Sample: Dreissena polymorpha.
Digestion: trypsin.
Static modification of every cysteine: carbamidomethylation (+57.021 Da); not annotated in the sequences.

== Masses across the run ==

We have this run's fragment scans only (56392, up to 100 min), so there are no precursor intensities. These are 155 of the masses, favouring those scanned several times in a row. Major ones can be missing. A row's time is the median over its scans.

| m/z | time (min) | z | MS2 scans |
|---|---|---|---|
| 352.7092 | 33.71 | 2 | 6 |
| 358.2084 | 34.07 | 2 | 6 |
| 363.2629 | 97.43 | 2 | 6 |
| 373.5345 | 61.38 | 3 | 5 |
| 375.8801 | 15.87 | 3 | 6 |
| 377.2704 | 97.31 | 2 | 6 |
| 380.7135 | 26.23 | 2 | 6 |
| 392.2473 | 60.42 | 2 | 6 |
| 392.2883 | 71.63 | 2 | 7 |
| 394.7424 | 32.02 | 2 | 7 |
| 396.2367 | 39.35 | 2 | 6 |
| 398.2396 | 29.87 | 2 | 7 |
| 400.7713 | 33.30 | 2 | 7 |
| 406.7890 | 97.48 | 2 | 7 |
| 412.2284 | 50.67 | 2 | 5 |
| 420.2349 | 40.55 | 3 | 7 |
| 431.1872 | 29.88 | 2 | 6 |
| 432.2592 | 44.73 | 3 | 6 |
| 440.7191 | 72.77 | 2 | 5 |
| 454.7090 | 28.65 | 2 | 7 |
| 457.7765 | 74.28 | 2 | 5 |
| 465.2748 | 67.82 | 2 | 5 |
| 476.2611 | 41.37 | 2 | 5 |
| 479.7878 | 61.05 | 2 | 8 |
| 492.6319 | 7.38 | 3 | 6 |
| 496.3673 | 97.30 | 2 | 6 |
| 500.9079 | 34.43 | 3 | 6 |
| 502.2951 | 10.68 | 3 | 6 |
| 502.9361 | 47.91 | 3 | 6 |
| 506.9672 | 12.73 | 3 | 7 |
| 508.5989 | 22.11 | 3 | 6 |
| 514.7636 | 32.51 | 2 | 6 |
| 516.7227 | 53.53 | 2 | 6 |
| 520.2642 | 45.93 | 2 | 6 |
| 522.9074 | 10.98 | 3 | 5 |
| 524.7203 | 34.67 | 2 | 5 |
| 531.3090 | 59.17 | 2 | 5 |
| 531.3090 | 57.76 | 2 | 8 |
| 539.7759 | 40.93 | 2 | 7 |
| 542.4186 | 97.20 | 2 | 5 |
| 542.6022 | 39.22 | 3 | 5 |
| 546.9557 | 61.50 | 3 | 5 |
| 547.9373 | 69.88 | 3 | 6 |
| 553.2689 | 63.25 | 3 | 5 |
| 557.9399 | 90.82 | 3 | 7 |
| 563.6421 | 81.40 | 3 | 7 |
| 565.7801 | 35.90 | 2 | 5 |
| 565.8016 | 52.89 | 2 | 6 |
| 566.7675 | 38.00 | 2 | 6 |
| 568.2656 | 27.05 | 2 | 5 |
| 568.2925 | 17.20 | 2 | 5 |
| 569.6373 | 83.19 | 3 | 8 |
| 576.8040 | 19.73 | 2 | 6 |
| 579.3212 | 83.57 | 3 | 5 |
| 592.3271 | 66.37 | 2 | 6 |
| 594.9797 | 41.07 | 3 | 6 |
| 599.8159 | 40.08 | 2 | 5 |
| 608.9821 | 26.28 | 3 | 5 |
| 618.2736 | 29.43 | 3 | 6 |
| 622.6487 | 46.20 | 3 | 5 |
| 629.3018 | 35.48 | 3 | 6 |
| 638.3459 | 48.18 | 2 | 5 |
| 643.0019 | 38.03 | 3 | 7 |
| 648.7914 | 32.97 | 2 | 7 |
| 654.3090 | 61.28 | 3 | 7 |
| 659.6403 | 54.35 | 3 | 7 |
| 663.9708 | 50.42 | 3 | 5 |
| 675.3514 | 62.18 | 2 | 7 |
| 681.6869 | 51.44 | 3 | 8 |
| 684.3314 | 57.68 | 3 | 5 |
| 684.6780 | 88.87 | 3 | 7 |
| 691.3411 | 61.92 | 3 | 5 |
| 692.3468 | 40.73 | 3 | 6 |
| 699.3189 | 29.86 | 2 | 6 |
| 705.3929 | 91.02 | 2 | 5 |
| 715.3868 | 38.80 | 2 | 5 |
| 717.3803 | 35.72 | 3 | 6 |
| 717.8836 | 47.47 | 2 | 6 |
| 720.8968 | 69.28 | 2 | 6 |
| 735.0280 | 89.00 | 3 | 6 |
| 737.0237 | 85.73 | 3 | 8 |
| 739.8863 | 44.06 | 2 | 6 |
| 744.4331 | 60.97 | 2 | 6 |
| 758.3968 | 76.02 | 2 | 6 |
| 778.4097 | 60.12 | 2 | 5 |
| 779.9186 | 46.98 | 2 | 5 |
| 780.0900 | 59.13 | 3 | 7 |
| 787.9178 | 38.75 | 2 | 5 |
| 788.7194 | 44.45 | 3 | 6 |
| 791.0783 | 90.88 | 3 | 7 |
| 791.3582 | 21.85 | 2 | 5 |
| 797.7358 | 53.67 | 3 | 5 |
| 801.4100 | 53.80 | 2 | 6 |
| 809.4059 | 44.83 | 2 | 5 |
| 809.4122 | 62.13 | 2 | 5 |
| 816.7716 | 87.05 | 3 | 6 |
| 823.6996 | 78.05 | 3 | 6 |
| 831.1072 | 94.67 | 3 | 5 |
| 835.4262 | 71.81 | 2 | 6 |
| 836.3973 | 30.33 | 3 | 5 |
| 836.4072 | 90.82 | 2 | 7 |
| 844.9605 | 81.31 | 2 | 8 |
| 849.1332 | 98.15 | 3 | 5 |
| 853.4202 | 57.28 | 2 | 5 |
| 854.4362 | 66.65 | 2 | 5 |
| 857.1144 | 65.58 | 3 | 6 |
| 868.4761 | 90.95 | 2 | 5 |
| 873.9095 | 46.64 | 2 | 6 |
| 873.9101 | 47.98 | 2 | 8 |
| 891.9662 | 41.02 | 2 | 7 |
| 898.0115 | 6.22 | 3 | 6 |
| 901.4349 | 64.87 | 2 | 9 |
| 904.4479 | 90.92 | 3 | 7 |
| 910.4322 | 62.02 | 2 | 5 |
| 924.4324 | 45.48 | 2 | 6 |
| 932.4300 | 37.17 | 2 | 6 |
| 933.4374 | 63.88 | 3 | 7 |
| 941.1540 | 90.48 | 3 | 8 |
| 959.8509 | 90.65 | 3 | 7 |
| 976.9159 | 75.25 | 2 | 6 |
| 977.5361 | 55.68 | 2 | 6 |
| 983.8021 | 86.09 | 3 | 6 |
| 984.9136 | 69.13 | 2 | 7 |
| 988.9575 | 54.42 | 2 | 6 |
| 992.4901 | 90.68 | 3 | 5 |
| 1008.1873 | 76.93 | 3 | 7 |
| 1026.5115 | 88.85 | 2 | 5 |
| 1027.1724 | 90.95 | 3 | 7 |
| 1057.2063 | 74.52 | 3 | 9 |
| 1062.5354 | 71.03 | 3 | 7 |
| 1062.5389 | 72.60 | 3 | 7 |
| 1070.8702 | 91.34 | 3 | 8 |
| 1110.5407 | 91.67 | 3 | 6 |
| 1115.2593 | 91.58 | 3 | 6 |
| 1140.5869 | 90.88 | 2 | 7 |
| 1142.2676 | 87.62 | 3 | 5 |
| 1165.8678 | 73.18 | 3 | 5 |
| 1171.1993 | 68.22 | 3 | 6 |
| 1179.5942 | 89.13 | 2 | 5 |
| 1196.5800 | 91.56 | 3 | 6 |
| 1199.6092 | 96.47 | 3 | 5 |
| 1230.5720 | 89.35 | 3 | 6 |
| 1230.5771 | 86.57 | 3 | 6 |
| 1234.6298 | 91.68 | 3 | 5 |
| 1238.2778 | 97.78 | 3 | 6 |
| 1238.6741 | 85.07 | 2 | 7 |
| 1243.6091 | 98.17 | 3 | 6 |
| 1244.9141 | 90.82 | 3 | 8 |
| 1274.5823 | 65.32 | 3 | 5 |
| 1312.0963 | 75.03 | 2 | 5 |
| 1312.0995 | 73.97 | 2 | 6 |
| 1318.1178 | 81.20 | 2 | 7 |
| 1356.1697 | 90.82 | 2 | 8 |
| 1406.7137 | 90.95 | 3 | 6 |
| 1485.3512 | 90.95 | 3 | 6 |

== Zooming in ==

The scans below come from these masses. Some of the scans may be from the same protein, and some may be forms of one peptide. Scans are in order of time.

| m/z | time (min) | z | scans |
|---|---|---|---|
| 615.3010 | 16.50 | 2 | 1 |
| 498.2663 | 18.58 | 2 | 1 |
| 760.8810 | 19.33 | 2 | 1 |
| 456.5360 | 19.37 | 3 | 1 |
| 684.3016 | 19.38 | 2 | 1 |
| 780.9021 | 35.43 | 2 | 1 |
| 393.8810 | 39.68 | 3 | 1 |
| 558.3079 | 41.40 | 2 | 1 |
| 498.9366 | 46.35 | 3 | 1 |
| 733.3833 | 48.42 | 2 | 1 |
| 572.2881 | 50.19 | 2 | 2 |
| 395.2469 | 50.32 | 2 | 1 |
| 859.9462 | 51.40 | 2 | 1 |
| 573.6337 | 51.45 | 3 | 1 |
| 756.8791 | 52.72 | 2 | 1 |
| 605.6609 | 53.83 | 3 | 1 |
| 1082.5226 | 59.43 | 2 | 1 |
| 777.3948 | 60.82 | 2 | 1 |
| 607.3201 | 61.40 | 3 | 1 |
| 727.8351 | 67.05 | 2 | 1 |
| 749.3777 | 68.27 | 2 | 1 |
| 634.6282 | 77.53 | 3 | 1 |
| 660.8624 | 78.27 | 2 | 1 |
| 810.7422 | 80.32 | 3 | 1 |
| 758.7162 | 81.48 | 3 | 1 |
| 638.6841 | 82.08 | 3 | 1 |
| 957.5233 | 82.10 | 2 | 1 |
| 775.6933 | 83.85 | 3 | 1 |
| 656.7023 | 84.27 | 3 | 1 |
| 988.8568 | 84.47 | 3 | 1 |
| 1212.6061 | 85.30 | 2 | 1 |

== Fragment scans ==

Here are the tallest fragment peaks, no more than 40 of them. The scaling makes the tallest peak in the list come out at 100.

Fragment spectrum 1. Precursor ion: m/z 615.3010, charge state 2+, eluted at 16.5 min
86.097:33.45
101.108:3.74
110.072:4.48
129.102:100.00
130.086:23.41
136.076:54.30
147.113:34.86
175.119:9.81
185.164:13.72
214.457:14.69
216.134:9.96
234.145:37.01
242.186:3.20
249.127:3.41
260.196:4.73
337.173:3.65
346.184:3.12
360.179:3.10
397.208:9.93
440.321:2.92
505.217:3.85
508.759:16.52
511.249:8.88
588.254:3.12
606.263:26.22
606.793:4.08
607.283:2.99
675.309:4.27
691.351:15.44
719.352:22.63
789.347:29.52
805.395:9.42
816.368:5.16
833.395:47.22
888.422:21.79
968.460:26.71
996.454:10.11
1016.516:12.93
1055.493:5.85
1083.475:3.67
What it could be: none found
A peptide near this m/z would explain some peaks: VLKVNQENER (2+), giving 175.119 -> y1, 440.321 -> b4, 675.309 -> y5, 789.347 -> y6, 888.422 -> y7, 1016.516 -> y8

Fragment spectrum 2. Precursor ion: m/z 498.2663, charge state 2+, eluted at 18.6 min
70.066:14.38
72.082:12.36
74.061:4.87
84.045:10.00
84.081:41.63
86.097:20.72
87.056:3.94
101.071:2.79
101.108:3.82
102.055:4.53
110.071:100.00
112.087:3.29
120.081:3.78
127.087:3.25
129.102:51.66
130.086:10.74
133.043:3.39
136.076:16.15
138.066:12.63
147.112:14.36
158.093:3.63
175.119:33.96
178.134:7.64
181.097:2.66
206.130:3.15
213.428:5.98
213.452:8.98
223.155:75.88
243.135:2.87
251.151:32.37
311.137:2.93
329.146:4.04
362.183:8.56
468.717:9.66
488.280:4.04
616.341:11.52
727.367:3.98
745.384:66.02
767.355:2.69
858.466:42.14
What it could be:
* HIEQAIER, 99%
Annotation: 84.045 -> E-H2O immonium, 86.097 -> L/I immonium, 101.071 -> Q immonium, 102.055 -> E immonium, 110.071 -> H immonium, 112.087 -> R-NH3 immonium, 158.093 -> y1-NH3, 175.119 -> y1, 223.155 -> a2, 243.135 -> internal IE, 251.151 -> b2, 311.137 -> internal EQA-H2O, 329.146 -> internal EQA, 362.183 -> b3-H2O, 488.280 -> y4, 616.341 -> y5, 727.367 -> y6-H2O, 745.384 -> y6, 858.466 -> y7

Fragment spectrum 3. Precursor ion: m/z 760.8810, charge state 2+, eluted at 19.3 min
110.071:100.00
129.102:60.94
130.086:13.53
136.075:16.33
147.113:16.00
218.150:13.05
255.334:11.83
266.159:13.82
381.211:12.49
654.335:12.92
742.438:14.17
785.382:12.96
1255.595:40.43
What it could be:
* HKENVQMTTAYAK, 99%
Annotation: 110.071 -> H immonium, 129.102 -> y1-H2O, 130.086 -> y1-NH3, 136.075 -> Y immonium, 147.113 -> y1, 218.150 -> y2, 266.159 -> b2, 381.211 -> y3, 654.335 -> y6, 785.382 -> y7, 1255.595 -> y11

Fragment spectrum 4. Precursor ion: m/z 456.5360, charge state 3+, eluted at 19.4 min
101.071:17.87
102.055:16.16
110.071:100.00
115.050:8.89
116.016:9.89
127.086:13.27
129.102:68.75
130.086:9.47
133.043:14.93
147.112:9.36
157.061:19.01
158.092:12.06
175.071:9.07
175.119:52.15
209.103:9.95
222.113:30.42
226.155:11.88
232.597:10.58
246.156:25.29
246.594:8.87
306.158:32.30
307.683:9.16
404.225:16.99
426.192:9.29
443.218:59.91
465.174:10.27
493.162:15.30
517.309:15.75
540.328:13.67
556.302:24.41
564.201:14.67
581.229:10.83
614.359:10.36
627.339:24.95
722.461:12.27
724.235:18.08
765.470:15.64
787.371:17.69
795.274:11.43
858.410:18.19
What it could be:
* QDEHACALHMR, 99%
Annotation: 101.071 -> a1, 102.055 -> E immonium, 110.071 -> H immonium, 133.043 -> C(cam) immonium, 158.092 -> y1-NH3, 175.119 -> y1, 209.103 -> internal HA, 222.113 -> y3(2+), 246.594 -> b4-H2O(2+), 306.158 -> y2, 426.192 -> y3-NH3, 443.218 -> y3, 493.162 -> b4-NH3, 556.302 -> y4, 564.201 -> b5-NH3, 581.229 -> b5, 627.339 -> y5, 724.235 -> b6-NH3, 787.371 -> y6, 795.274 -> b7-NH3, 858.410 -> y7

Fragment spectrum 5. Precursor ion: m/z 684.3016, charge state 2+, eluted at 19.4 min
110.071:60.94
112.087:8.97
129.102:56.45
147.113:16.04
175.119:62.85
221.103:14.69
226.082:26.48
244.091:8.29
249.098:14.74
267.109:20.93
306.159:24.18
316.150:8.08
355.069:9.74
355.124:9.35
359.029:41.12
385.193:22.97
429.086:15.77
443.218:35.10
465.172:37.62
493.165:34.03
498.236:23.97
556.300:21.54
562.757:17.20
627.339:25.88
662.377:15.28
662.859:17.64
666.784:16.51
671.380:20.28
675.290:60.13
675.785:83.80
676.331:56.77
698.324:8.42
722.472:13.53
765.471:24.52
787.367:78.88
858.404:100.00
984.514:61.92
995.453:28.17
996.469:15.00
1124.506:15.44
The same neutral mass as scan 4, in a different charge state and at about the same time. Shared peaks include scan 4's y1, y2, y3, y4, y5, y6 and y7.
What it could be:
* QDEHACALHMR, 99%
Annotation: 110.071 -> H immonium, 112.087 -> R-NH3 immonium, 175.119 -> y1, 226.082 -> b2-H2O, 244.091 -> b2, 249.098 -> internal EH-H2O, 267.109 -> internal EH, 306.159 -> y2, 355.124 -> b3-H2O, 443.218 -> y3, 493.165 -> b4-NH3, 498.236 -> y8(2+), 556.300 -> y4, 562.757 -> y9(2+), 627.339 -> y5, 675.290 -> precursor-H2O(2+), 675.785 -> precursor-NH3(2+), 787.367 -> y6, 858.404 -> y7, 1124.506 -> y9

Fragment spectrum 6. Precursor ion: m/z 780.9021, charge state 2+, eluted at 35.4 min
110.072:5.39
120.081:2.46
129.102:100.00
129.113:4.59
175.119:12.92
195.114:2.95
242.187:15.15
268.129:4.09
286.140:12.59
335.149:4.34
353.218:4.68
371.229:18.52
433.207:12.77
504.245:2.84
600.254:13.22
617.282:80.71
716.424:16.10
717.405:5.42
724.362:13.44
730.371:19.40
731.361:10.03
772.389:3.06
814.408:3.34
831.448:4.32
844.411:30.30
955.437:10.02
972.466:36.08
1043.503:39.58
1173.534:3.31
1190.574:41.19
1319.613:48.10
What it could be:
* IKEFAQNLPANCR, 99%
Annotation: 120.081 -> F immonium, 129.113 -> R immonium, 175.119 -> y1, 242.187 -> b2, 335.149 -> y2, 353.218 -> b3-H2O, 371.229 -> b3, 600.254 -> y5-NH3, 617.282 -> y5, 717.405 -> b6, 724.362 -> y12(2+), 730.371 -> y6, 772.389 -> precursor-NH3(2+), 814.408 -> b7-NH3, 831.448 -> b7, 844.411 -> y7, 955.437 -> y8-NH3, 972.466 -> y8, 1043.503 -> y9, 1173.534 -> y10-NH3, 1190.574 -> y10, 1319.613 -> y11

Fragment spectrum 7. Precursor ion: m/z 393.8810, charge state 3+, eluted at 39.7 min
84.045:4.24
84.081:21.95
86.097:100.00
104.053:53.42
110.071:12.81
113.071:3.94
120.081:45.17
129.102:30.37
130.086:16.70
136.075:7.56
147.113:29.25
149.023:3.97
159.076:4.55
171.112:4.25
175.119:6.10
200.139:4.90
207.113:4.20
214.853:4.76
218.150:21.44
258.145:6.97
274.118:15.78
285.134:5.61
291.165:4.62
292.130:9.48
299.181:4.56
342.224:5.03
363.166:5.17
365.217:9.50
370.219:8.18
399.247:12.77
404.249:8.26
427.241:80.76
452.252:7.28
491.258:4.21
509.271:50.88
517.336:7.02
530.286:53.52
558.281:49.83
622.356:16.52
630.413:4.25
What it could be:
* RAAAGMLGSFAK, 99%
Annotation: 84.081 -> K-NH3 immonium, 86.097 -> L/I immonium, 104.053 -> M immonium, 120.081 -> F immonium, 129.102 -> y1-H2O, 130.086 -> y1-NH3, 147.113 -> y1, 171.112 -> internal LG, 200.139 -> y2-H2O, 218.150 -> y2, 258.145 -> internal LGS, 274.118 -> internal GSF-H2O, 292.130 -> internal GSF, 299.181 -> b3, 342.224 -> a4, 363.166 -> internal GSFA, 365.217 -> y3, 370.219 -> b4, 399.247 -> a5, 427.241 -> b5, 452.252 -> y4, 491.258 -> y5-H2O, 509.271 -> y5, 530.286 -> a6, 558.281 -> b6, 622.356 -> y6

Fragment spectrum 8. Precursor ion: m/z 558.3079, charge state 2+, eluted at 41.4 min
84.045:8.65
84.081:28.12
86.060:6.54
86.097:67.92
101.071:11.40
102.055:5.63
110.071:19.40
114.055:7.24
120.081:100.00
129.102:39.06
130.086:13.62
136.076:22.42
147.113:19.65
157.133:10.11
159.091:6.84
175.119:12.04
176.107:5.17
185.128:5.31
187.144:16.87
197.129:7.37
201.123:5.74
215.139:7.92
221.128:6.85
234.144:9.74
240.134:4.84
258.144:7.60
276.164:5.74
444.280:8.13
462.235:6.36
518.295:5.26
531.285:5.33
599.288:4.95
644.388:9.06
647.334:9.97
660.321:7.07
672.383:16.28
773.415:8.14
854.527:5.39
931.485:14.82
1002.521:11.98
What it could be:
* LTQLEIENR, 95%
Annotation: 84.045 -> E-H2O immonium, 86.097 -> L/I immonium, 101.071 -> Q immonium, 102.055 -> E immonium, 175.119 -> y1, 187.144 -> a2, 197.129 -> b2-H2O, 215.139 -> b2, 531.285 -> y4, 773.415 -> y6, 1002.521 -> y8

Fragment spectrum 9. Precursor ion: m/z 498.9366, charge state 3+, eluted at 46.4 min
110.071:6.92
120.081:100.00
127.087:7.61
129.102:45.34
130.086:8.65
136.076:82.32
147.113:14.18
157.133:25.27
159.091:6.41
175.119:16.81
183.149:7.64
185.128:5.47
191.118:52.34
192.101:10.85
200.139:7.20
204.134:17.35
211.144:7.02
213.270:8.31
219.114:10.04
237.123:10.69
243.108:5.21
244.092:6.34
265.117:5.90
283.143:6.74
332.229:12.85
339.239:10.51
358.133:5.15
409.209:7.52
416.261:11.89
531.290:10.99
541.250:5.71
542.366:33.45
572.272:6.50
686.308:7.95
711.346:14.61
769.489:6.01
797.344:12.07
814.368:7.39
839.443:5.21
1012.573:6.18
What it could be:
* AFYTDQNLPLKGK, 99%
Annotation: 120.081 -> F immonium, 129.102 -> y1-H2O, 130.086 -> y1-NH3, 136.076 -> Y immonium, 147.113 -> y1, 183.149 -> internal LP-CO, 191.118 -> a2, 204.134 -> y2, 211.144 -> internal LP, 219.114 -> b2, 237.123 -> internal YT-CO, 243.108 -> internal QN, 244.092 -> internal DQ, 265.117 -> internal YT, 332.229 -> y3, 339.239 -> internal PLK, 358.133 -> internal DQN, 542.366 -> y5, 769.489 -> y7, 1012.573 -> y9

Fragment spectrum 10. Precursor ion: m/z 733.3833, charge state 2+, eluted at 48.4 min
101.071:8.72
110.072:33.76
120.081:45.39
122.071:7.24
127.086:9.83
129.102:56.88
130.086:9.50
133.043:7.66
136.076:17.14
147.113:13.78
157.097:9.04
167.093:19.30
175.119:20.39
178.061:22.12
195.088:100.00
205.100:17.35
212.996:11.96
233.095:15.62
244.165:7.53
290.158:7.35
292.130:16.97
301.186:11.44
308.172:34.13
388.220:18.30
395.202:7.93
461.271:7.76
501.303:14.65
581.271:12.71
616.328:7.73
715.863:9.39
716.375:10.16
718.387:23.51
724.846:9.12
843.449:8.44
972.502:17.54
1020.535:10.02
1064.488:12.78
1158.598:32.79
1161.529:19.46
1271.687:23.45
What it could be:
* GHLSVENIDLSGPK, 99%
Annotation: 110.072 -> H immonium, 129.102 -> y1-H2O, 130.086 -> y1-NH3, 147.113 -> y1, 167.093 -> a2, 195.088 -> b2, 244.165 -> y2, 290.158 -> b3-H2O, 301.186 -> y3, 308.172 -> b3, 388.220 -> y4, 395.202 -> b4, 501.303 -> y5, 616.328 -> y6, 843.449 -> y8, 972.502 -> y9, 1158.598 -> y11, 1271.687 -> y12

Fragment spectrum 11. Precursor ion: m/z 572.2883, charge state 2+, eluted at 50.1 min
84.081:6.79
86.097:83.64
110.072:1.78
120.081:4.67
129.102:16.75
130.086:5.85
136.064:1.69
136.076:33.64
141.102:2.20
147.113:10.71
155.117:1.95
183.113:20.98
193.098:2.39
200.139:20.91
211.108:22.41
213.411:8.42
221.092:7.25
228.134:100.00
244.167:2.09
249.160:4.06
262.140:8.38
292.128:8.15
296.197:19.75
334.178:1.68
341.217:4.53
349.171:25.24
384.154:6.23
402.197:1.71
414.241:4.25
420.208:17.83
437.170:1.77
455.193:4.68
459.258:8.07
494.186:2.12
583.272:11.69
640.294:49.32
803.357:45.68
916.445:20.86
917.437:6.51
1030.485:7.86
What it could be:
* LNIYGYASDK, 99%
Annotation: 84.081 -> K-NH3 immonium, 86.097 -> L/I immonium, 129.102 -> y1-H2O, 130.086 -> y1-NH3, 136.076 -> Y immonium, 147.113 -> y1, 193.098 -> internal YG-CO, 200.139 -> a2, 211.108 -> b2-NH3, 221.092 -> internal YG, 228.134 -> b2, 262.140 -> y2, 292.128 -> internal GYA, 334.178 -> internal IYG, 341.217 -> b3, 349.171 -> y3, 384.154 -> internal YGY, 402.197 -> y4-H2O, 420.208 -> y4, 455.193 -> internal YGYA, 583.272 -> y5, 640.294 -> y6, 803.357 -> y7, 916.445 -> y8, 1030.485 -> y9

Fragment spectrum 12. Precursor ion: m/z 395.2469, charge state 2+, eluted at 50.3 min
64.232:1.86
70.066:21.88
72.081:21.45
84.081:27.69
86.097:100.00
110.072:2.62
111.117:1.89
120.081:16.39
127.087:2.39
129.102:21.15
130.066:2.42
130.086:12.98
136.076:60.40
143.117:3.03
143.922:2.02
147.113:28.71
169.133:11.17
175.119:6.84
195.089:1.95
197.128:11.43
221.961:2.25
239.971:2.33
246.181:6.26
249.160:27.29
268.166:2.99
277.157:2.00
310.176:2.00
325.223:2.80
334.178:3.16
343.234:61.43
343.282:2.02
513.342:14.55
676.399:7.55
What it could be:
* LYGIPVK, 99%
Annotation: 70.066 -> P immonium, 72.081 -> V immonium, 84.081 -> K-NH3 immonium, 86.097 -> L/I immonium, 129.102 -> y1-H2O, 130.086 -> y1-NH3, 136.076 -> Y immonium, 147.113 -> y1, 169.133 -> internal PV-CO, 197.128 -> internal PV, 246.181 -> y2, 249.160 -> a2, 268.166 -> internal GIP, 277.157 -> b2, 325.223 -> y3-H2O, 334.178 -> b3, 343.234 -> y3, 513.342 -> y5, 676.399 -> y6

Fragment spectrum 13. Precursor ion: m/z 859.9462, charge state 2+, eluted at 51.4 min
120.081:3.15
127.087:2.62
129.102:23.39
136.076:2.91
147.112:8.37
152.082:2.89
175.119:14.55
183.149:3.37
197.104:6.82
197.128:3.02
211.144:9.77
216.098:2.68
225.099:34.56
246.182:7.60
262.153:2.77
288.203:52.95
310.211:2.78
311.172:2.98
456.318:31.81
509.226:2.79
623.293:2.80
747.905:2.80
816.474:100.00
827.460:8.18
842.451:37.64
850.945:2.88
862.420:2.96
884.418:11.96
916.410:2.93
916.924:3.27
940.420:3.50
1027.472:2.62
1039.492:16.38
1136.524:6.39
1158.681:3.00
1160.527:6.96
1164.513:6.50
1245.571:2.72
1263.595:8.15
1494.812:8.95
What it could be:
* HSPSDLENHFVPLVK, 90%
Annotation: 120.081 -> F immonium, 129.102 -> y1-H2O, 147.112 -> y1, 197.104 -> a2, 225.099 -> b2, 246.182 -> y2, 310.211 -> internal VPL, 456.318 -> y4, 509.226 -> b9(2+), 623.293 -> b11-H2O(2+), 747.905 -> y13(2+), 850.945 -> precursor-H2O(2+), 1136.524 -> a10, 1164.513 -> b10, 1245.571 -> b11-H2O, 1263.595 -> b11, 1494.812 -> y13

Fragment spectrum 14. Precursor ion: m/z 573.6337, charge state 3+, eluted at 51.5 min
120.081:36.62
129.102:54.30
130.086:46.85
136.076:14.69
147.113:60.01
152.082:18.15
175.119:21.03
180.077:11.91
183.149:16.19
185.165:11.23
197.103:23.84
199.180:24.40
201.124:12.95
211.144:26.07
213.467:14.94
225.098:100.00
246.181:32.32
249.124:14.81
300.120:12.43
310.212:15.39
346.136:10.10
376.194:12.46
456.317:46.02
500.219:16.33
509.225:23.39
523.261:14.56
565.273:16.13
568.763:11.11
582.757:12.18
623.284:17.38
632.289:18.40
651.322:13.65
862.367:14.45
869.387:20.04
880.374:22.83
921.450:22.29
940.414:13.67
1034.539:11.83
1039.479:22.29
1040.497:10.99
The same neutral mass as scan 13, in a different charge state and at about the same time. Recurring here: that scan's b2, b9(2+), y1, y2 and y4.
What it could be:
* HSPSDLENHFVPLVK, 99%
Annotation: 120.081 -> F immonium, 129.102 -> y1-H2O, 130.086 -> y1-NH3, 147.113 -> y1, 183.149 -> internal PL-CO, 197.103 -> a2, 211.144 -> internal PL, 225.098 -> b2, 246.181 -> y2, 300.120 -> internal PSD, 310.212 -> internal VPL, 456.317 -> y4, 500.219 -> b9-H2O(2+), 509.225 -> b9(2+), 582.757 -> b10(2+), 623.284 -> b11-H2O(2+), 632.289 -> b11(2+), 862.367 -> b8-H2O, 880.374 -> b8

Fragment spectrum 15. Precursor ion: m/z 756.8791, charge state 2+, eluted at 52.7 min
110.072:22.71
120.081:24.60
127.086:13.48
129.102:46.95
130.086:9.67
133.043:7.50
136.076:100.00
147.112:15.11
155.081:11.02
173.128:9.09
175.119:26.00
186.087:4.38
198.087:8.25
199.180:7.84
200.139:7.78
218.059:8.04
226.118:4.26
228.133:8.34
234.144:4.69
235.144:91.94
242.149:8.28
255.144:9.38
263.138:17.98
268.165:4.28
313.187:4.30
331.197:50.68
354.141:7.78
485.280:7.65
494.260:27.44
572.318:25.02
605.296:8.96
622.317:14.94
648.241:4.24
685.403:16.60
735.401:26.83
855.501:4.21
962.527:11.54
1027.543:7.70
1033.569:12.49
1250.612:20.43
What it could be:
* YVGCANIIQYPSK, 99%
Annotation: 129.102 -> y1-H2O, 130.086 -> y1-NH3, 133.043 -> C(cam) immonium, 136.076 -> Y immonium, 147.112 -> y1, 186.087 -> internal AN, 200.139 -> internal NI-CO, 218.059 -> internal GC, 228.133 -> internal NI, 234.144 -> y2, 235.144 -> a2, 242.149 -> internal IQ, 263.138 -> b2, 313.187 -> y3-H2O, 331.197 -> y3, 494.260 -> y4, 605.296 -> y5-NH3, 622.317 -> y5, 648.241 -> b6-NH3, 735.401 -> y6, 962.527 -> y8, 1033.569 -> y9, 1250.612 -> y11

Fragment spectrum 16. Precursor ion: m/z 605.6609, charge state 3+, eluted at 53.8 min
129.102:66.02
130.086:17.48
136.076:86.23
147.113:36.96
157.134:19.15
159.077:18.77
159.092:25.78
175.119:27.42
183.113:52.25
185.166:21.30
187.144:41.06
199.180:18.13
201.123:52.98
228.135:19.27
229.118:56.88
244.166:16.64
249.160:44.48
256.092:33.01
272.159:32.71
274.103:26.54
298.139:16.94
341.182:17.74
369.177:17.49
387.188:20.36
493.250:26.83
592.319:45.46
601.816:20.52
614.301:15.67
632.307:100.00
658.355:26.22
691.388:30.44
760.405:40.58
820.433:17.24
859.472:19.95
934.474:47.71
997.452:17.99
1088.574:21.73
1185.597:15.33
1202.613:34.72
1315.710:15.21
What it could be:
* LDSALLNTQVKPCLDK, 99%
Annotation: 129.102 -> y1-H2O, 130.086 -> y1-NH3, 147.113 -> y1, 159.077 -> internal SA, 201.123 -> a2, 228.135 -> internal LN, 229.118 -> b2, 256.092 -> internal DSA-H2O, 272.159 -> internal SAL, 274.103 -> internal DSA, 298.139 -> b3-H2O, 369.177 -> b4-H2O, 387.188 -> b4, 601.816 -> y10(2+), 614.301 -> y5-H2O, 632.307 -> y5, 658.355 -> y11(2+), 760.405 -> y6, 859.472 -> y7, 1088.574 -> y9, 1185.597 -> y10-NH3, 1202.613 -> y10, 1315.710 -> y11

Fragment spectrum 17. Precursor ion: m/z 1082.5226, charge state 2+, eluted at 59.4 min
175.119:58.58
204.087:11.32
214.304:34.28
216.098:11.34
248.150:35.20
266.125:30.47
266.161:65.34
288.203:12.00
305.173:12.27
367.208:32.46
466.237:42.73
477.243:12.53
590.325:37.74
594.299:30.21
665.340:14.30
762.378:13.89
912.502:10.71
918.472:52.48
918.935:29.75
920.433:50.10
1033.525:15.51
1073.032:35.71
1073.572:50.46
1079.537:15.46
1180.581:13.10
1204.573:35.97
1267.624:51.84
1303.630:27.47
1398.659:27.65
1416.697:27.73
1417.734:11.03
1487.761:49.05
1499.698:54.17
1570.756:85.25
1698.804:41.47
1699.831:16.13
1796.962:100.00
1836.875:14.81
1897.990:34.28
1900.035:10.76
What it could be:
* NTIHQATMSFISAGDISGTGR, 99%
Annotation: 175.119 -> y1, 216.098 -> b2, 266.125 -> internal HQ, 466.237 -> b4, 477.243 -> y5, 590.325 -> y6, 594.299 -> b5, 665.340 -> b6, 762.378 -> y8, 920.433 -> y10, 1033.525 -> y11, 1180.581 -> y12, 1267.624 -> y13, 1398.659 -> y14, 1499.698 -> y15, 1570.756 -> y16, 1698.804 -> y17

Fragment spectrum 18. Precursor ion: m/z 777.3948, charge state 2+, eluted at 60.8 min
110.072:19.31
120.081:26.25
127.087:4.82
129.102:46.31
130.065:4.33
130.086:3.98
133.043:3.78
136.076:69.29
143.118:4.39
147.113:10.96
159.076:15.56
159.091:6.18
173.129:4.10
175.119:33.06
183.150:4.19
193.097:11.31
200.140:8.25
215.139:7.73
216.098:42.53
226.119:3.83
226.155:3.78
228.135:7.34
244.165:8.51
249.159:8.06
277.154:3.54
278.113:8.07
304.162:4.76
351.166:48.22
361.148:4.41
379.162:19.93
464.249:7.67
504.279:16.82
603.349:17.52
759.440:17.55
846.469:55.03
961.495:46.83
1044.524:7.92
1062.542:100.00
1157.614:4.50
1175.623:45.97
What it could be:
* TGGYLTDSGVVSLER, 99%
Annotation: 136.076 -> Y immonium, 159.076 -> b2, 175.119 -> y1, 215.139 -> internal LT, 216.098 -> b3, 249.159 -> internal YL-CO, 277.154 -> internal YL, 278.113 -> internal GGY, 304.162 -> y2, 351.166 -> a4, 361.148 -> b4-H2O, 379.162 -> b4, 504.279 -> y4, 603.349 -> y5, 759.440 -> y7, 846.469 -> y8, 961.495 -> y9, 1044.524 -> y10-H2O, 1062.542 -> y10, 1157.614 -> y11-H2O, 1175.623 -> y11

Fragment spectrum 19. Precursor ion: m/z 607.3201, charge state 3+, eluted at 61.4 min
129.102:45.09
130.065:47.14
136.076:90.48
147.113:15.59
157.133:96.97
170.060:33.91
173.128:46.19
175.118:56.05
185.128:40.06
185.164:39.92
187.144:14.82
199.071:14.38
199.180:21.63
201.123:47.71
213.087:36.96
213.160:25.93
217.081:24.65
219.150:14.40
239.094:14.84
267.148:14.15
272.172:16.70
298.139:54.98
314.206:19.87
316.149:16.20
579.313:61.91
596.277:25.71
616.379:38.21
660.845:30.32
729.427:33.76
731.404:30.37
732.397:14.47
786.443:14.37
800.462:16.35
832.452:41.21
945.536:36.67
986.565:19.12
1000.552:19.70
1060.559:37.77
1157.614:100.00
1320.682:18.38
What it could be:
* ALDTVYPDLTDAELKR, 99%
Annotation: 136.076 -> Y immonium, 157.133 -> a2, 173.128 -> internal TV-CO, 175.118 -> y1, 185.128 -> b2, 199.071 -> internal DT-H2O, 201.123 -> internal TV, 213.087 -> internal PD, 217.081 -> internal DT, 298.139 -> internal DTV-H2O, 316.149 -> internal DTV, 579.313 -> y10(2+), 616.379 -> y5, 660.845 -> y11(2+), 731.404 -> y6, 832.452 -> y7, 945.536 -> y8, 1060.559 -> y9, 1157.614 -> y10, 1320.682 -> y11

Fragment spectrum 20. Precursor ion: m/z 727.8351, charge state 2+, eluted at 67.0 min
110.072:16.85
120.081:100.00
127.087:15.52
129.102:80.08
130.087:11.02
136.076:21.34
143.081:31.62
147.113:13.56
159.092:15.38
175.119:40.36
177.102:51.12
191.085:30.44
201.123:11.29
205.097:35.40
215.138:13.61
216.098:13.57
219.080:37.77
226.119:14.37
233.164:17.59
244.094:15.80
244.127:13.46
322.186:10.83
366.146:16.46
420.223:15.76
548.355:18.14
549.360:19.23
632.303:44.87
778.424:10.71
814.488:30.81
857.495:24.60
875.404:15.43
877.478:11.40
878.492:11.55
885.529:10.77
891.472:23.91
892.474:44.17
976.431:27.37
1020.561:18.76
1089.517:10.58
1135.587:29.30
What it could be:
* SMFLTNEPDWSK, 99%
Annotation: 120.081 -> F immonium, 129.102 -> y1-H2O, 130.087 -> y1-NH3, 147.113 -> y1, 159.092 -> W immonium, 191.085 -> a2, 219.080 -> b2, 366.146 -> b3, 420.223 -> y3, 632.303 -> y5, 976.431 -> y8, 1089.517 -> y9

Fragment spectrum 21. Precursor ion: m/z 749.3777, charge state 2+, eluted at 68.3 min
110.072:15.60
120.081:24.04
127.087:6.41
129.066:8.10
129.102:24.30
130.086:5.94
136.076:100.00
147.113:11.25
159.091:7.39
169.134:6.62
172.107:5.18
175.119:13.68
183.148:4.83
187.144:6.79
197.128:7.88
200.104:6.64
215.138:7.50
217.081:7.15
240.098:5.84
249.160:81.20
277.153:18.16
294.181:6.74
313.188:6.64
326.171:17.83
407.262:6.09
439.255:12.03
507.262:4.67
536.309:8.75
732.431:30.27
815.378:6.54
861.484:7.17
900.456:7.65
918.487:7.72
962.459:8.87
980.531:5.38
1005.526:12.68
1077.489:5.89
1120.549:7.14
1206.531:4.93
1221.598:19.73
What it could be:
* YITDSGEPVELFK, 99%
Annotation: 120.081 -> F immonium, 129.102 -> y1-H2O, 130.086 -> y1-NH3, 136.076 -> Y immonium, 147.113 -> y1, 169.134 -> internal PV-CO, 187.144 -> internal IT-CO, 197.128 -> internal PV, 215.138 -> internal IT, 217.081 -> internal TD, 249.160 -> a2, 277.153 -> b2, 294.181 -> y2, 326.171 -> internal EPV, 407.262 -> y3, 439.255 -> internal PVEL, 536.309 -> y4, 732.431 -> y6, 861.484 -> y7, 918.487 -> y8, 962.459 -> b9, 1005.526 -> y9, 1120.549 -> y10, 1221.598 -> y11

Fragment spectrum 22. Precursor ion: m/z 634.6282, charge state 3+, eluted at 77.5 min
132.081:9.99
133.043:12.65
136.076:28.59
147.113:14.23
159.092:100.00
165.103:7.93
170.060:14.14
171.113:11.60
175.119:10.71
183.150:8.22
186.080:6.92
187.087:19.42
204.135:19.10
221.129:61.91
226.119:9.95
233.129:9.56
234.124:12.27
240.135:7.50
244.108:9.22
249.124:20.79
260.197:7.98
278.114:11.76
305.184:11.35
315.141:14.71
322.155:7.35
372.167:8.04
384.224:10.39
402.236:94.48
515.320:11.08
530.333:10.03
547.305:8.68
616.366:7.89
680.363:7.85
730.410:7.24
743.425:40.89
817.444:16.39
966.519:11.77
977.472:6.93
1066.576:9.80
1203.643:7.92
What it could be:
* AGWWYNFCSNTLPTGK, 99%
Annotation: 133.043 -> C(cam) immonium, 136.076 -> Y immonium, 147.113 -> y1, 159.092 -> W immonium, 204.135 -> y2, 244.108 -> internal GW, 278.114 -> internal YN, 305.184 -> y3, 384.224 -> y4-H2O, 402.236 -> y4, 515.320 -> y5, 616.366 -> y6, 730.410 -> y7, 817.444 -> y8, 977.472 -> y9

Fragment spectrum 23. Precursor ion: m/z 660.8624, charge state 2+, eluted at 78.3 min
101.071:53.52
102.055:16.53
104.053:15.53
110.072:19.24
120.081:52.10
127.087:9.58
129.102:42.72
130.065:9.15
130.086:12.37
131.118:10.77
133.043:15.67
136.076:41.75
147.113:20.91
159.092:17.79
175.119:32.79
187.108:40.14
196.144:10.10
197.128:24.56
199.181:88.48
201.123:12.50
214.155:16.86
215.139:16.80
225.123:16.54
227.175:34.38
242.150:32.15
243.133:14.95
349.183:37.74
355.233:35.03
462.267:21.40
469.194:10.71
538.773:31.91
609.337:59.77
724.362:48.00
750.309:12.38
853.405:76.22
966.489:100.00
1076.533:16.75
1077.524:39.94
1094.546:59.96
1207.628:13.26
What it could be:
* ILQLEDFISSR, 99%
Annotation: 101.071 -> Q immonium, 102.055 -> E immonium, 120.081 -> F immonium, 175.119 -> y1, 199.181 -> a2, 201.123 -> internal IS, 214.155 -> internal LQ-CO, 215.139 -> internal LE-CO, 225.123 -> internal LE-H2O, 227.175 -> b2, 242.150 -> internal LQ, 243.133 -> internal LE, 349.183 -> y3, 355.233 -> b3, 462.267 -> y4, 538.773 -> y9-H2O(2+), 609.337 -> y5, 724.362 -> y6, 853.405 -> y7, 966.489 -> y8, 1076.533 -> y9-H2O, 1077.524 -> y9-NH3, 1094.546 -> y9, 1207.628 -> y10

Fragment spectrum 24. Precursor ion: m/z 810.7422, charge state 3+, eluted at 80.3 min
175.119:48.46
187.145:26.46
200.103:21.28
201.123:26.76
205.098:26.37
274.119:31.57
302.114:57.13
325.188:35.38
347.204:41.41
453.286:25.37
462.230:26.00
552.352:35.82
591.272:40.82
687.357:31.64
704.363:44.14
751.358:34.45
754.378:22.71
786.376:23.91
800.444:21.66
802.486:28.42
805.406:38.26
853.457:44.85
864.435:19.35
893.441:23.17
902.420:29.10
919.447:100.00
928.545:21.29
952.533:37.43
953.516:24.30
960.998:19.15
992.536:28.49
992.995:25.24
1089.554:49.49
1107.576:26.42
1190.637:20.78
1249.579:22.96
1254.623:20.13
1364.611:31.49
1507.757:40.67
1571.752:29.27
What it could be:
* FGIQAQTISTEFDKIFQM[+15.9949]GPR, 99%
Annotation: 175.119 -> y1, 205.098 -> b2, 687.357 -> y6-CH4SO, 751.358 -> y6, 754.378 -> y13-CH4SO(2+), 786.376 -> y13(2+), 800.444 -> y7-CH4SO, 864.435 -> y7, 893.441 -> y15(2+), 960.998 -> y17-CH4SO(2+), 992.536 -> y8, 992.995 -> y17(2+), 1089.554 -> y9-H2O, 1107.576 -> y9, 1190.637 -> y10-CH4SO, 1254.623 -> y10, 1507.757 -> y13-CH4SO, 1571.752 -> y13

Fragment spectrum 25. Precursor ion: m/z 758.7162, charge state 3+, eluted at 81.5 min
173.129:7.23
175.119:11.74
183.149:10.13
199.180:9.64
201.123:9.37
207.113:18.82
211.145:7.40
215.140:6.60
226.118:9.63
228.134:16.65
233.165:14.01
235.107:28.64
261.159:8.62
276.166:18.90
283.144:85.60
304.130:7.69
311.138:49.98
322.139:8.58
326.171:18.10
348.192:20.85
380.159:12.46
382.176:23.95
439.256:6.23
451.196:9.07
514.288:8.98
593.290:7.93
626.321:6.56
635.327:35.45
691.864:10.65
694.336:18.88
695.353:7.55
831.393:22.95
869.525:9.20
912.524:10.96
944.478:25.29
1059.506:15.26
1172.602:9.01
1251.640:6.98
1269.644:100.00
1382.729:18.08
What it could be:
* YFAYSFILPLDLHTSTETR, 99%
Annotation: 175.119 -> y1, 183.149 -> internal LP-CO, 207.113 -> internal AY-CO, 211.145 -> internal LP, 233.165 -> internal FI-CO, 235.107 -> internal AY, 261.159 -> internal FI, 276.166 -> y2, 283.144 -> a2, 304.130 -> internal AYS-H2O, 311.138 -> b2, 322.139 -> internal AYS, 326.171 -> internal PLD, 348.192 -> internal SFI, 382.176 -> b3, 439.256 -> internal LPLD, 593.290 -> y5, 626.321 -> y11-H2O(2+), 635.327 -> y11(2+), 691.864 -> y12(2+), 694.336 -> y6, 831.393 -> y7, 944.478 -> y8, 1059.506 -> y9, 1251.640 -> y11-H2O, 1269.644 -> y11, 1382.729 -> y12

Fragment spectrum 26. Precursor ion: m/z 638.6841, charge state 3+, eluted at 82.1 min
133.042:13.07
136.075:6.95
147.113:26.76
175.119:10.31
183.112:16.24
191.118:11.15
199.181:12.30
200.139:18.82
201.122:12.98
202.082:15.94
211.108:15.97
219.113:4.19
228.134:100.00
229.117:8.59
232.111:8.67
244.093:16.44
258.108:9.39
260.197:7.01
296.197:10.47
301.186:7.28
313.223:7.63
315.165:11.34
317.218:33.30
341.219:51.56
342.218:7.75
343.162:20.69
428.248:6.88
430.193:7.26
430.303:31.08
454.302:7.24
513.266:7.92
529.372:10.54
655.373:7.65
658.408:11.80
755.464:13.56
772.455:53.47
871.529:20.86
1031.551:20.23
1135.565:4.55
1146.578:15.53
What it could be:
* LNIISNLDCVNEVIGIK, 99%
Annotation: 133.042 -> C(cam) immonium, 147.113 -> y1, 183.112 -> internal IS-H2O, 200.139 -> a2, 201.122 -> internal IS, 202.082 -> internal SN, 211.108 -> b2-NH3, 228.134 -> b2, 229.117 -> internal LD, 244.093 -> internal NE, 260.197 -> y2, 313.223 -> a3, 315.165 -> internal ISN, 317.218 -> y3, 341.219 -> b3, 343.162 -> internal NLD, 428.248 -> internal NIIS, 430.193 -> internal SNLD, 430.303 -> y4, 454.302 -> b4, 529.372 -> y5, 655.373 -> b6, 658.408 -> y6, 772.455 -> y7, 871.529 -> y8, 1031.551 -> y9, 1146.578 -> y10

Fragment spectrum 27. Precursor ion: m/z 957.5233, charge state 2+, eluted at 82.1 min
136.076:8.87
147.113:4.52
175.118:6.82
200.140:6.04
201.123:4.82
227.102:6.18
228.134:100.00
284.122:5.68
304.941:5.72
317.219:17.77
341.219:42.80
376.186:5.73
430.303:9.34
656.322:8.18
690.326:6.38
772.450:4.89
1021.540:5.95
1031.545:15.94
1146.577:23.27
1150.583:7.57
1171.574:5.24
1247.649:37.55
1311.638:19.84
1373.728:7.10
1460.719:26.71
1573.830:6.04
Same neutral mass as scan 26, in a different charge state and at about the same time. Shared peaks include scan 26's b2, b3, y1, y3, y4, y7, y9 and y10.
What it could be:
* LNIISNLDCVNEVIGIK, 99%
Annotation: 147.113 -> y1, 200.140 -> a2, 201.123 -> internal IS, 228.134 -> b2, 317.219 -> y3, 341.219 -> b3, 430.303 -> y4, 772.450 -> y7, 1031.545 -> y9, 1146.577 -> y10, 1373.728 -> y12, 1573.830 -> y14

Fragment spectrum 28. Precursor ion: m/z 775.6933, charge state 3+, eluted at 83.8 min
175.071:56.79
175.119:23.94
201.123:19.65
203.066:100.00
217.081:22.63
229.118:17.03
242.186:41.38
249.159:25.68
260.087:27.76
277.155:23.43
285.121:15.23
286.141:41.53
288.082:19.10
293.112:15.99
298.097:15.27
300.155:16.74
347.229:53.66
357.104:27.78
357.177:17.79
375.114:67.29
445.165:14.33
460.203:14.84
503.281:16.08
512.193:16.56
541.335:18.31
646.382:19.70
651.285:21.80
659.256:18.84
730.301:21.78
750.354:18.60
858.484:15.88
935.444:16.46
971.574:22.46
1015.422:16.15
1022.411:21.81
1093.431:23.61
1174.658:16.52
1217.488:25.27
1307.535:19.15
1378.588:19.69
What it could be:
* SDGDIDVCHFAYEAVDALKLS, 90%
Annotation: 175.071 -> a2, 201.123 -> y2-H2O, 203.066 -> b2, 260.087 -> b3, 286.141 -> internal GDI, 288.082 -> internal DGD, 300.155 -> internal EAV, 347.229 -> y3, 357.104 -> b4-H2O, 357.177 -> internal AVDA, 375.114 -> b4, 445.165 -> internal CHF, 512.193 -> internal DVCH, 646.382 -> y6, 1217.488 -> b11

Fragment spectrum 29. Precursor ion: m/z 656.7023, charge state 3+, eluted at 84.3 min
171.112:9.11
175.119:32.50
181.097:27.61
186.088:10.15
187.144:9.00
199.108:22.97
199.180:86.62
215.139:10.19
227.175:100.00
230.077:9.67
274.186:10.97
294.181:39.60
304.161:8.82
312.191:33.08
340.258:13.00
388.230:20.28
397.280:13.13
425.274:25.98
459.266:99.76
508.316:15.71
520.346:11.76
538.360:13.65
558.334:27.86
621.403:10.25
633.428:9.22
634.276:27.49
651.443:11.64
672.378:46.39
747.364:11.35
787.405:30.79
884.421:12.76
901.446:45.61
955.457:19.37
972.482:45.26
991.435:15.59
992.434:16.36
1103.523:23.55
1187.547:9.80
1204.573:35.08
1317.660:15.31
What it could be:
* LLLPTILTMANDNVANVR, 99%
Annotation: 171.112 -> internal VA, 175.119 -> y1, 181.097 -> internal PT-H2O, 186.088 -> internal AN, 187.144 -> internal TI-CO, 199.108 -> internal PT, 199.180 -> a2, 215.139 -> internal TI, 227.175 -> b2, 230.077 -> internal ND, 274.186 -> y2, 294.181 -> internal LPT-H2O, 312.191 -> internal LPT, 340.258 -> b3, 388.230 -> y3, 425.274 -> internal LLPT, 459.266 -> y4, 520.346 -> b5-H2O, 538.360 -> b5, 558.334 -> y5, 633.428 -> b6-H2O, 651.443 -> b6, 672.378 -> y6, 787.405 -> y7, 884.421 -> y8-NH3, 901.446 -> y8, 955.457 -> y9-NH3, 972.482 -> y9, 1103.523 -> y10, 1187.547 -> y11-NH3, 1204.573 -> y11, 1317.660 -> y12

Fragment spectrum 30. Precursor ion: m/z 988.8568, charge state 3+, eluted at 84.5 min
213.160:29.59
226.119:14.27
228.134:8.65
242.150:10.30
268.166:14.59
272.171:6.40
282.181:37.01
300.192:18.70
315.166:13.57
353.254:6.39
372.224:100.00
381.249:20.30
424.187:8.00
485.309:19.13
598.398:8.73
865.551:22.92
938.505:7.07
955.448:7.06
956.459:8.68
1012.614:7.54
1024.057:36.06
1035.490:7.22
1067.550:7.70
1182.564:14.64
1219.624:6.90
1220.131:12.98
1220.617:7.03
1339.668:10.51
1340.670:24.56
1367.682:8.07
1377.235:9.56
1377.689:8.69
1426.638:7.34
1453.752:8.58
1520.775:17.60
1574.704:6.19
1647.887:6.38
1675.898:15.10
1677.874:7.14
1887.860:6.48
What it could be:
* VISVQFEDPQYDRDFLFPAVILPGAK, 90%
Annotation: 213.160 -> b2, 226.119 -> internal PQ, 228.134 -> internal VQ, 268.166 -> internal PAV, 282.181 -> b3-H2O, 300.192 -> b3, 315.166 -> internal SVQ, 372.224 -> y4, 381.249 -> b4-H2O, 485.309 -> y5, 598.398 -> y6, 865.551 -> y9, 1012.614 -> y10, 1024.057 -> y18(2+), 1219.624 -> y21(2+), 1220.131 -> y21(2+) 13C

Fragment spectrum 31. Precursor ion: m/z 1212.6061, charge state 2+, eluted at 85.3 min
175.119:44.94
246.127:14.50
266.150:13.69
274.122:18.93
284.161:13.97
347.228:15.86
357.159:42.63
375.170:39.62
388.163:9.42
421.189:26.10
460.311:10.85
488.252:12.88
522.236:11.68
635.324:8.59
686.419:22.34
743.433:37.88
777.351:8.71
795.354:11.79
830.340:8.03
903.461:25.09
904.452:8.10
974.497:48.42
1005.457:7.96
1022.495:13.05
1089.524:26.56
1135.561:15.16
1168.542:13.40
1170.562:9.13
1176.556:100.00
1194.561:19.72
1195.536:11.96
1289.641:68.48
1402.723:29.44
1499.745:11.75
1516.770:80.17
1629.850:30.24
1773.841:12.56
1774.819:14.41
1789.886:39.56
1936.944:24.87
What it could be:
* LTCLFCINLLSDACGPELTVK, 99%
Annotation: 246.127 -> internal CL-CO, 274.122 -> internal CL, 347.228 -> y3, 357.159 -> b3-H2O, 375.170 -> b3, 388.163 -> internal CIN, 421.189 -> internal CLF, 460.311 -> y4, 488.252 -> b4, 522.236 -> internal TCLF, 635.324 -> b5, 743.433 -> y7, 777.351 -> b6-H2O, 795.354 -> b6, 903.461 -> y8, 974.497 -> y9, 1005.457 -> b8-NH3, 1089.524 -> y10, 1135.561 -> b9, 1176.556 -> y11, 1289.641 -> y12, 1402.723 -> y13, 1499.745 -> y14-NH3, 1516.770 -> y14, 1629.850 -> y15, 1789.886 -> y16, 1936.944 -> y17

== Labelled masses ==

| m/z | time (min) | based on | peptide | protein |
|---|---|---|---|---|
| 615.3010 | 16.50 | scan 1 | unassigned | - |
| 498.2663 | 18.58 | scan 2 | HIEQAIER | Glutamine synthetase (A0A9D4J6N6) |
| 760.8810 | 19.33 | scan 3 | HKENVQMTTAYAK | Superoxide dismutase copper/zinc binding domain-containing protein (A0A9D4EWW4) |
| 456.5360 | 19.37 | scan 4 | QDEHACALHMR | Fibrinogen C-terminal domain-containing protein (A0A9D4BSM4) |
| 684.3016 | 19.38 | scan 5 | QDEHACALHMR | Fibrinogen C-terminal domain-containing protein (A0A9D4BSM4) |
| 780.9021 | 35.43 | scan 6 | IKEFAQNLPANCR | Phosphatase PP2A regulatory subunit A/Splicing factor 3B subunit 1-like HEAT repeat domain-containing protein (A0A9D4C1Q3) |
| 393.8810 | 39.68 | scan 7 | RAAAGMLGSFAK | Phosphatase PP2A regulatory subunit A/Splicing factor 3B subunit 1-like HEAT repeat domain-containing protein (A0A9D4C1Q3) |
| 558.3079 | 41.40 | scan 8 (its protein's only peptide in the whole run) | LTQLEIENR | FGFR1 oncogene partner 2 homolog (A0A9D4MI28) (rests on one peptide) |
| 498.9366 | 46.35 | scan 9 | AFYTDQNLPLKGK | Superoxide dismutase copper/zinc binding domain-containing protein (A0A9D4EWW4) |
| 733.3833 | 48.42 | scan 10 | GHLSVENIDLSGPK | Superoxide dismutase copper/zinc binding domain-containing protein (A0A9D4EWW4) |
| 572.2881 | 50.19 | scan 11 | LNIYGYASDK | Fibrinogen C-terminal domain-containing protein (A0A9D4BSM4) |
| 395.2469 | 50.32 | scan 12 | LYGIPVK | Nicotinate phosphoribosyltransferase (A0A9D4D8H3) |
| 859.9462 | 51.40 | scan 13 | HSPSDLENHFVPLVK | Phosphatase PP2A regulatory subunit A/Splicing factor 3B subunit 1-like HEAT repeat domain-containing protein (A0A9D4C1Q3) |
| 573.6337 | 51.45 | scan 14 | HSPSDLENHFVPLVK | Phosphatase PP2A regulatory subunit A/Splicing factor 3B subunit 1-like HEAT repeat domain-containing protein (A0A9D4C1Q3) |
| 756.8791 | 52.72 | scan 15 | YVGCANIIQYPSK | Superoxide dismutase copper/zinc binding domain-containing protein (A0A9D4EWW4) |
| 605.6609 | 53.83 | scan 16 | LDSALLNTQVKPCLDK | Phosphatase PP2A regulatory subunit A/Splicing factor 3B subunit 1-like HEAT repeat domain-containing protein (A0A9D4C1Q3) |
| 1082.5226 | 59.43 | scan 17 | NTIHQATMSFISAGDISGTGR | Sarcoplasmic calcium-binding protein (A0A9D4RCU4) |
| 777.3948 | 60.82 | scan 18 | TGGYLTDSGVVSLER | CCHC-type domain-containing protein (A0A9D4R4S6) |
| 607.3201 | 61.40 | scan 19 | ALDTVYPDLTDAELKR | CCHC-type domain-containing protein (A0A9D4R4S6) |
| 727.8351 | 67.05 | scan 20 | SMFLTNEPDWSK | Sarcoplasmic calcium-binding protein (A0A9D4RCU4) |
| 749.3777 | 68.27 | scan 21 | YITDSGEPVELFK | Uncharacterized protein (A0A9D4IU72) |
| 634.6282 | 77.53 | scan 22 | AGWWYNFCSNTLPTGK | Fibrinogen C-terminal domain-containing protein (A0A9D4BSM4) |
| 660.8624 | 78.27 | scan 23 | ILQLEDFISSR | a variant or close relative of Sarcoplasmic calcium-binding protein (A0A9D4RCU4) |
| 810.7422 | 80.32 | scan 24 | FGIQAQTISTEFDKIFQM[+15.9949]GPR | Proteasome subunit beta (A0A9D4HEI1) |
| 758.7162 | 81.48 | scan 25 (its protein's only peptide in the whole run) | YFAYSFILPLDLHTSTETR | Glycerophosphocholine phosphodiesterase GPCPD1 (A0A9D4KDZ0) (rests on one peptide) |
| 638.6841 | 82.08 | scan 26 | LNIISNLDCVNEVIGIK | Phosphatase PP2A regulatory subunit A/Splicing factor 3B subunit 1-like HEAT repeat domain-containing protein (A0A9D4C1Q3) |
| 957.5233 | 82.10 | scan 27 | LNIISNLDCVNEVIGIK | Phosphatase PP2A regulatory subunit A/Splicing factor 3B subunit 1-like HEAT repeat domain-containing protein (A0A9D4C1Q3) |
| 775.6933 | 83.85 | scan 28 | SDGDIDVCHFAYEAVDALKLS | Phosphatase PP2A regulatory subunit A/Splicing factor 3B subunit 1-like HEAT repeat domain-containing protein (A0A9D4C1Q3) |
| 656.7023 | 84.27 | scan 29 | LLLPTILTMANDNVANVR | Phosphatase PP2A regulatory subunit A/Splicing factor 3B subunit 1-like HEAT repeat domain-containing protein (A0A9D4C1Q3) |
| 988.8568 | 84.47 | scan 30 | VISVQFEDPQYDRDFLFPAVILPGAK | CCHC-type domain-containing protein (A0A9D4R4S6) |
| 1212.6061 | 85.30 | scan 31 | LTCLFCINLLSDACGPELTVK | Phosphatase PP2A regulatory subunit A/Splicing factor 3B subunit 1-like HEAT repeat domain-containing protein (A0A9D4C1Q3) |

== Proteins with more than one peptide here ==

- Scans 3, 9, 10 and 15: 4 peptides of Superoxide dismutase copper/zinc binding domain-containing protein (DPMN_165304, A0A9D4EWW4). These scans cover residues 75-88, 232-244, 260-272 and 420-432 of its 1017 residues.
- Scans 4, 5, 11 and 22: 3 peptides of Fibrinogen C-terminal domain-containing protein (DPMN_067195, A0A9D4BSM4). These scans cover residues 26-35 and 55-81 of its 121 residues.
- Scans 6, 7, 13, 14, 16, 26, 27, 28, 29 and 31: 8 peptides of Phosphatase PP2A regulatory subunit A/Splicing factor 3B subunit 1-like HEAT repeat domain-containing protein (DPMN_058194, A0A9D4C1Q3). These scans cover residues 161-175, 225-236, 348-360, 424-440, 541-579, 593-608 and 611-631 of its 631 residues.
- Scans 17, 20 and 23: 3 peptides of Sarcoplasmic calcium-binding protein (DPMN_026691, A0A9D4RCU4) or of its close relatives.
- Scans 18, 19 and 30: 3 peptides of CCHC-type domain-containing protein (DPMN_097485, A0A9D4R4S6). These scans cover residues 374-388, 684-699 and 775-800 of its 865 residues.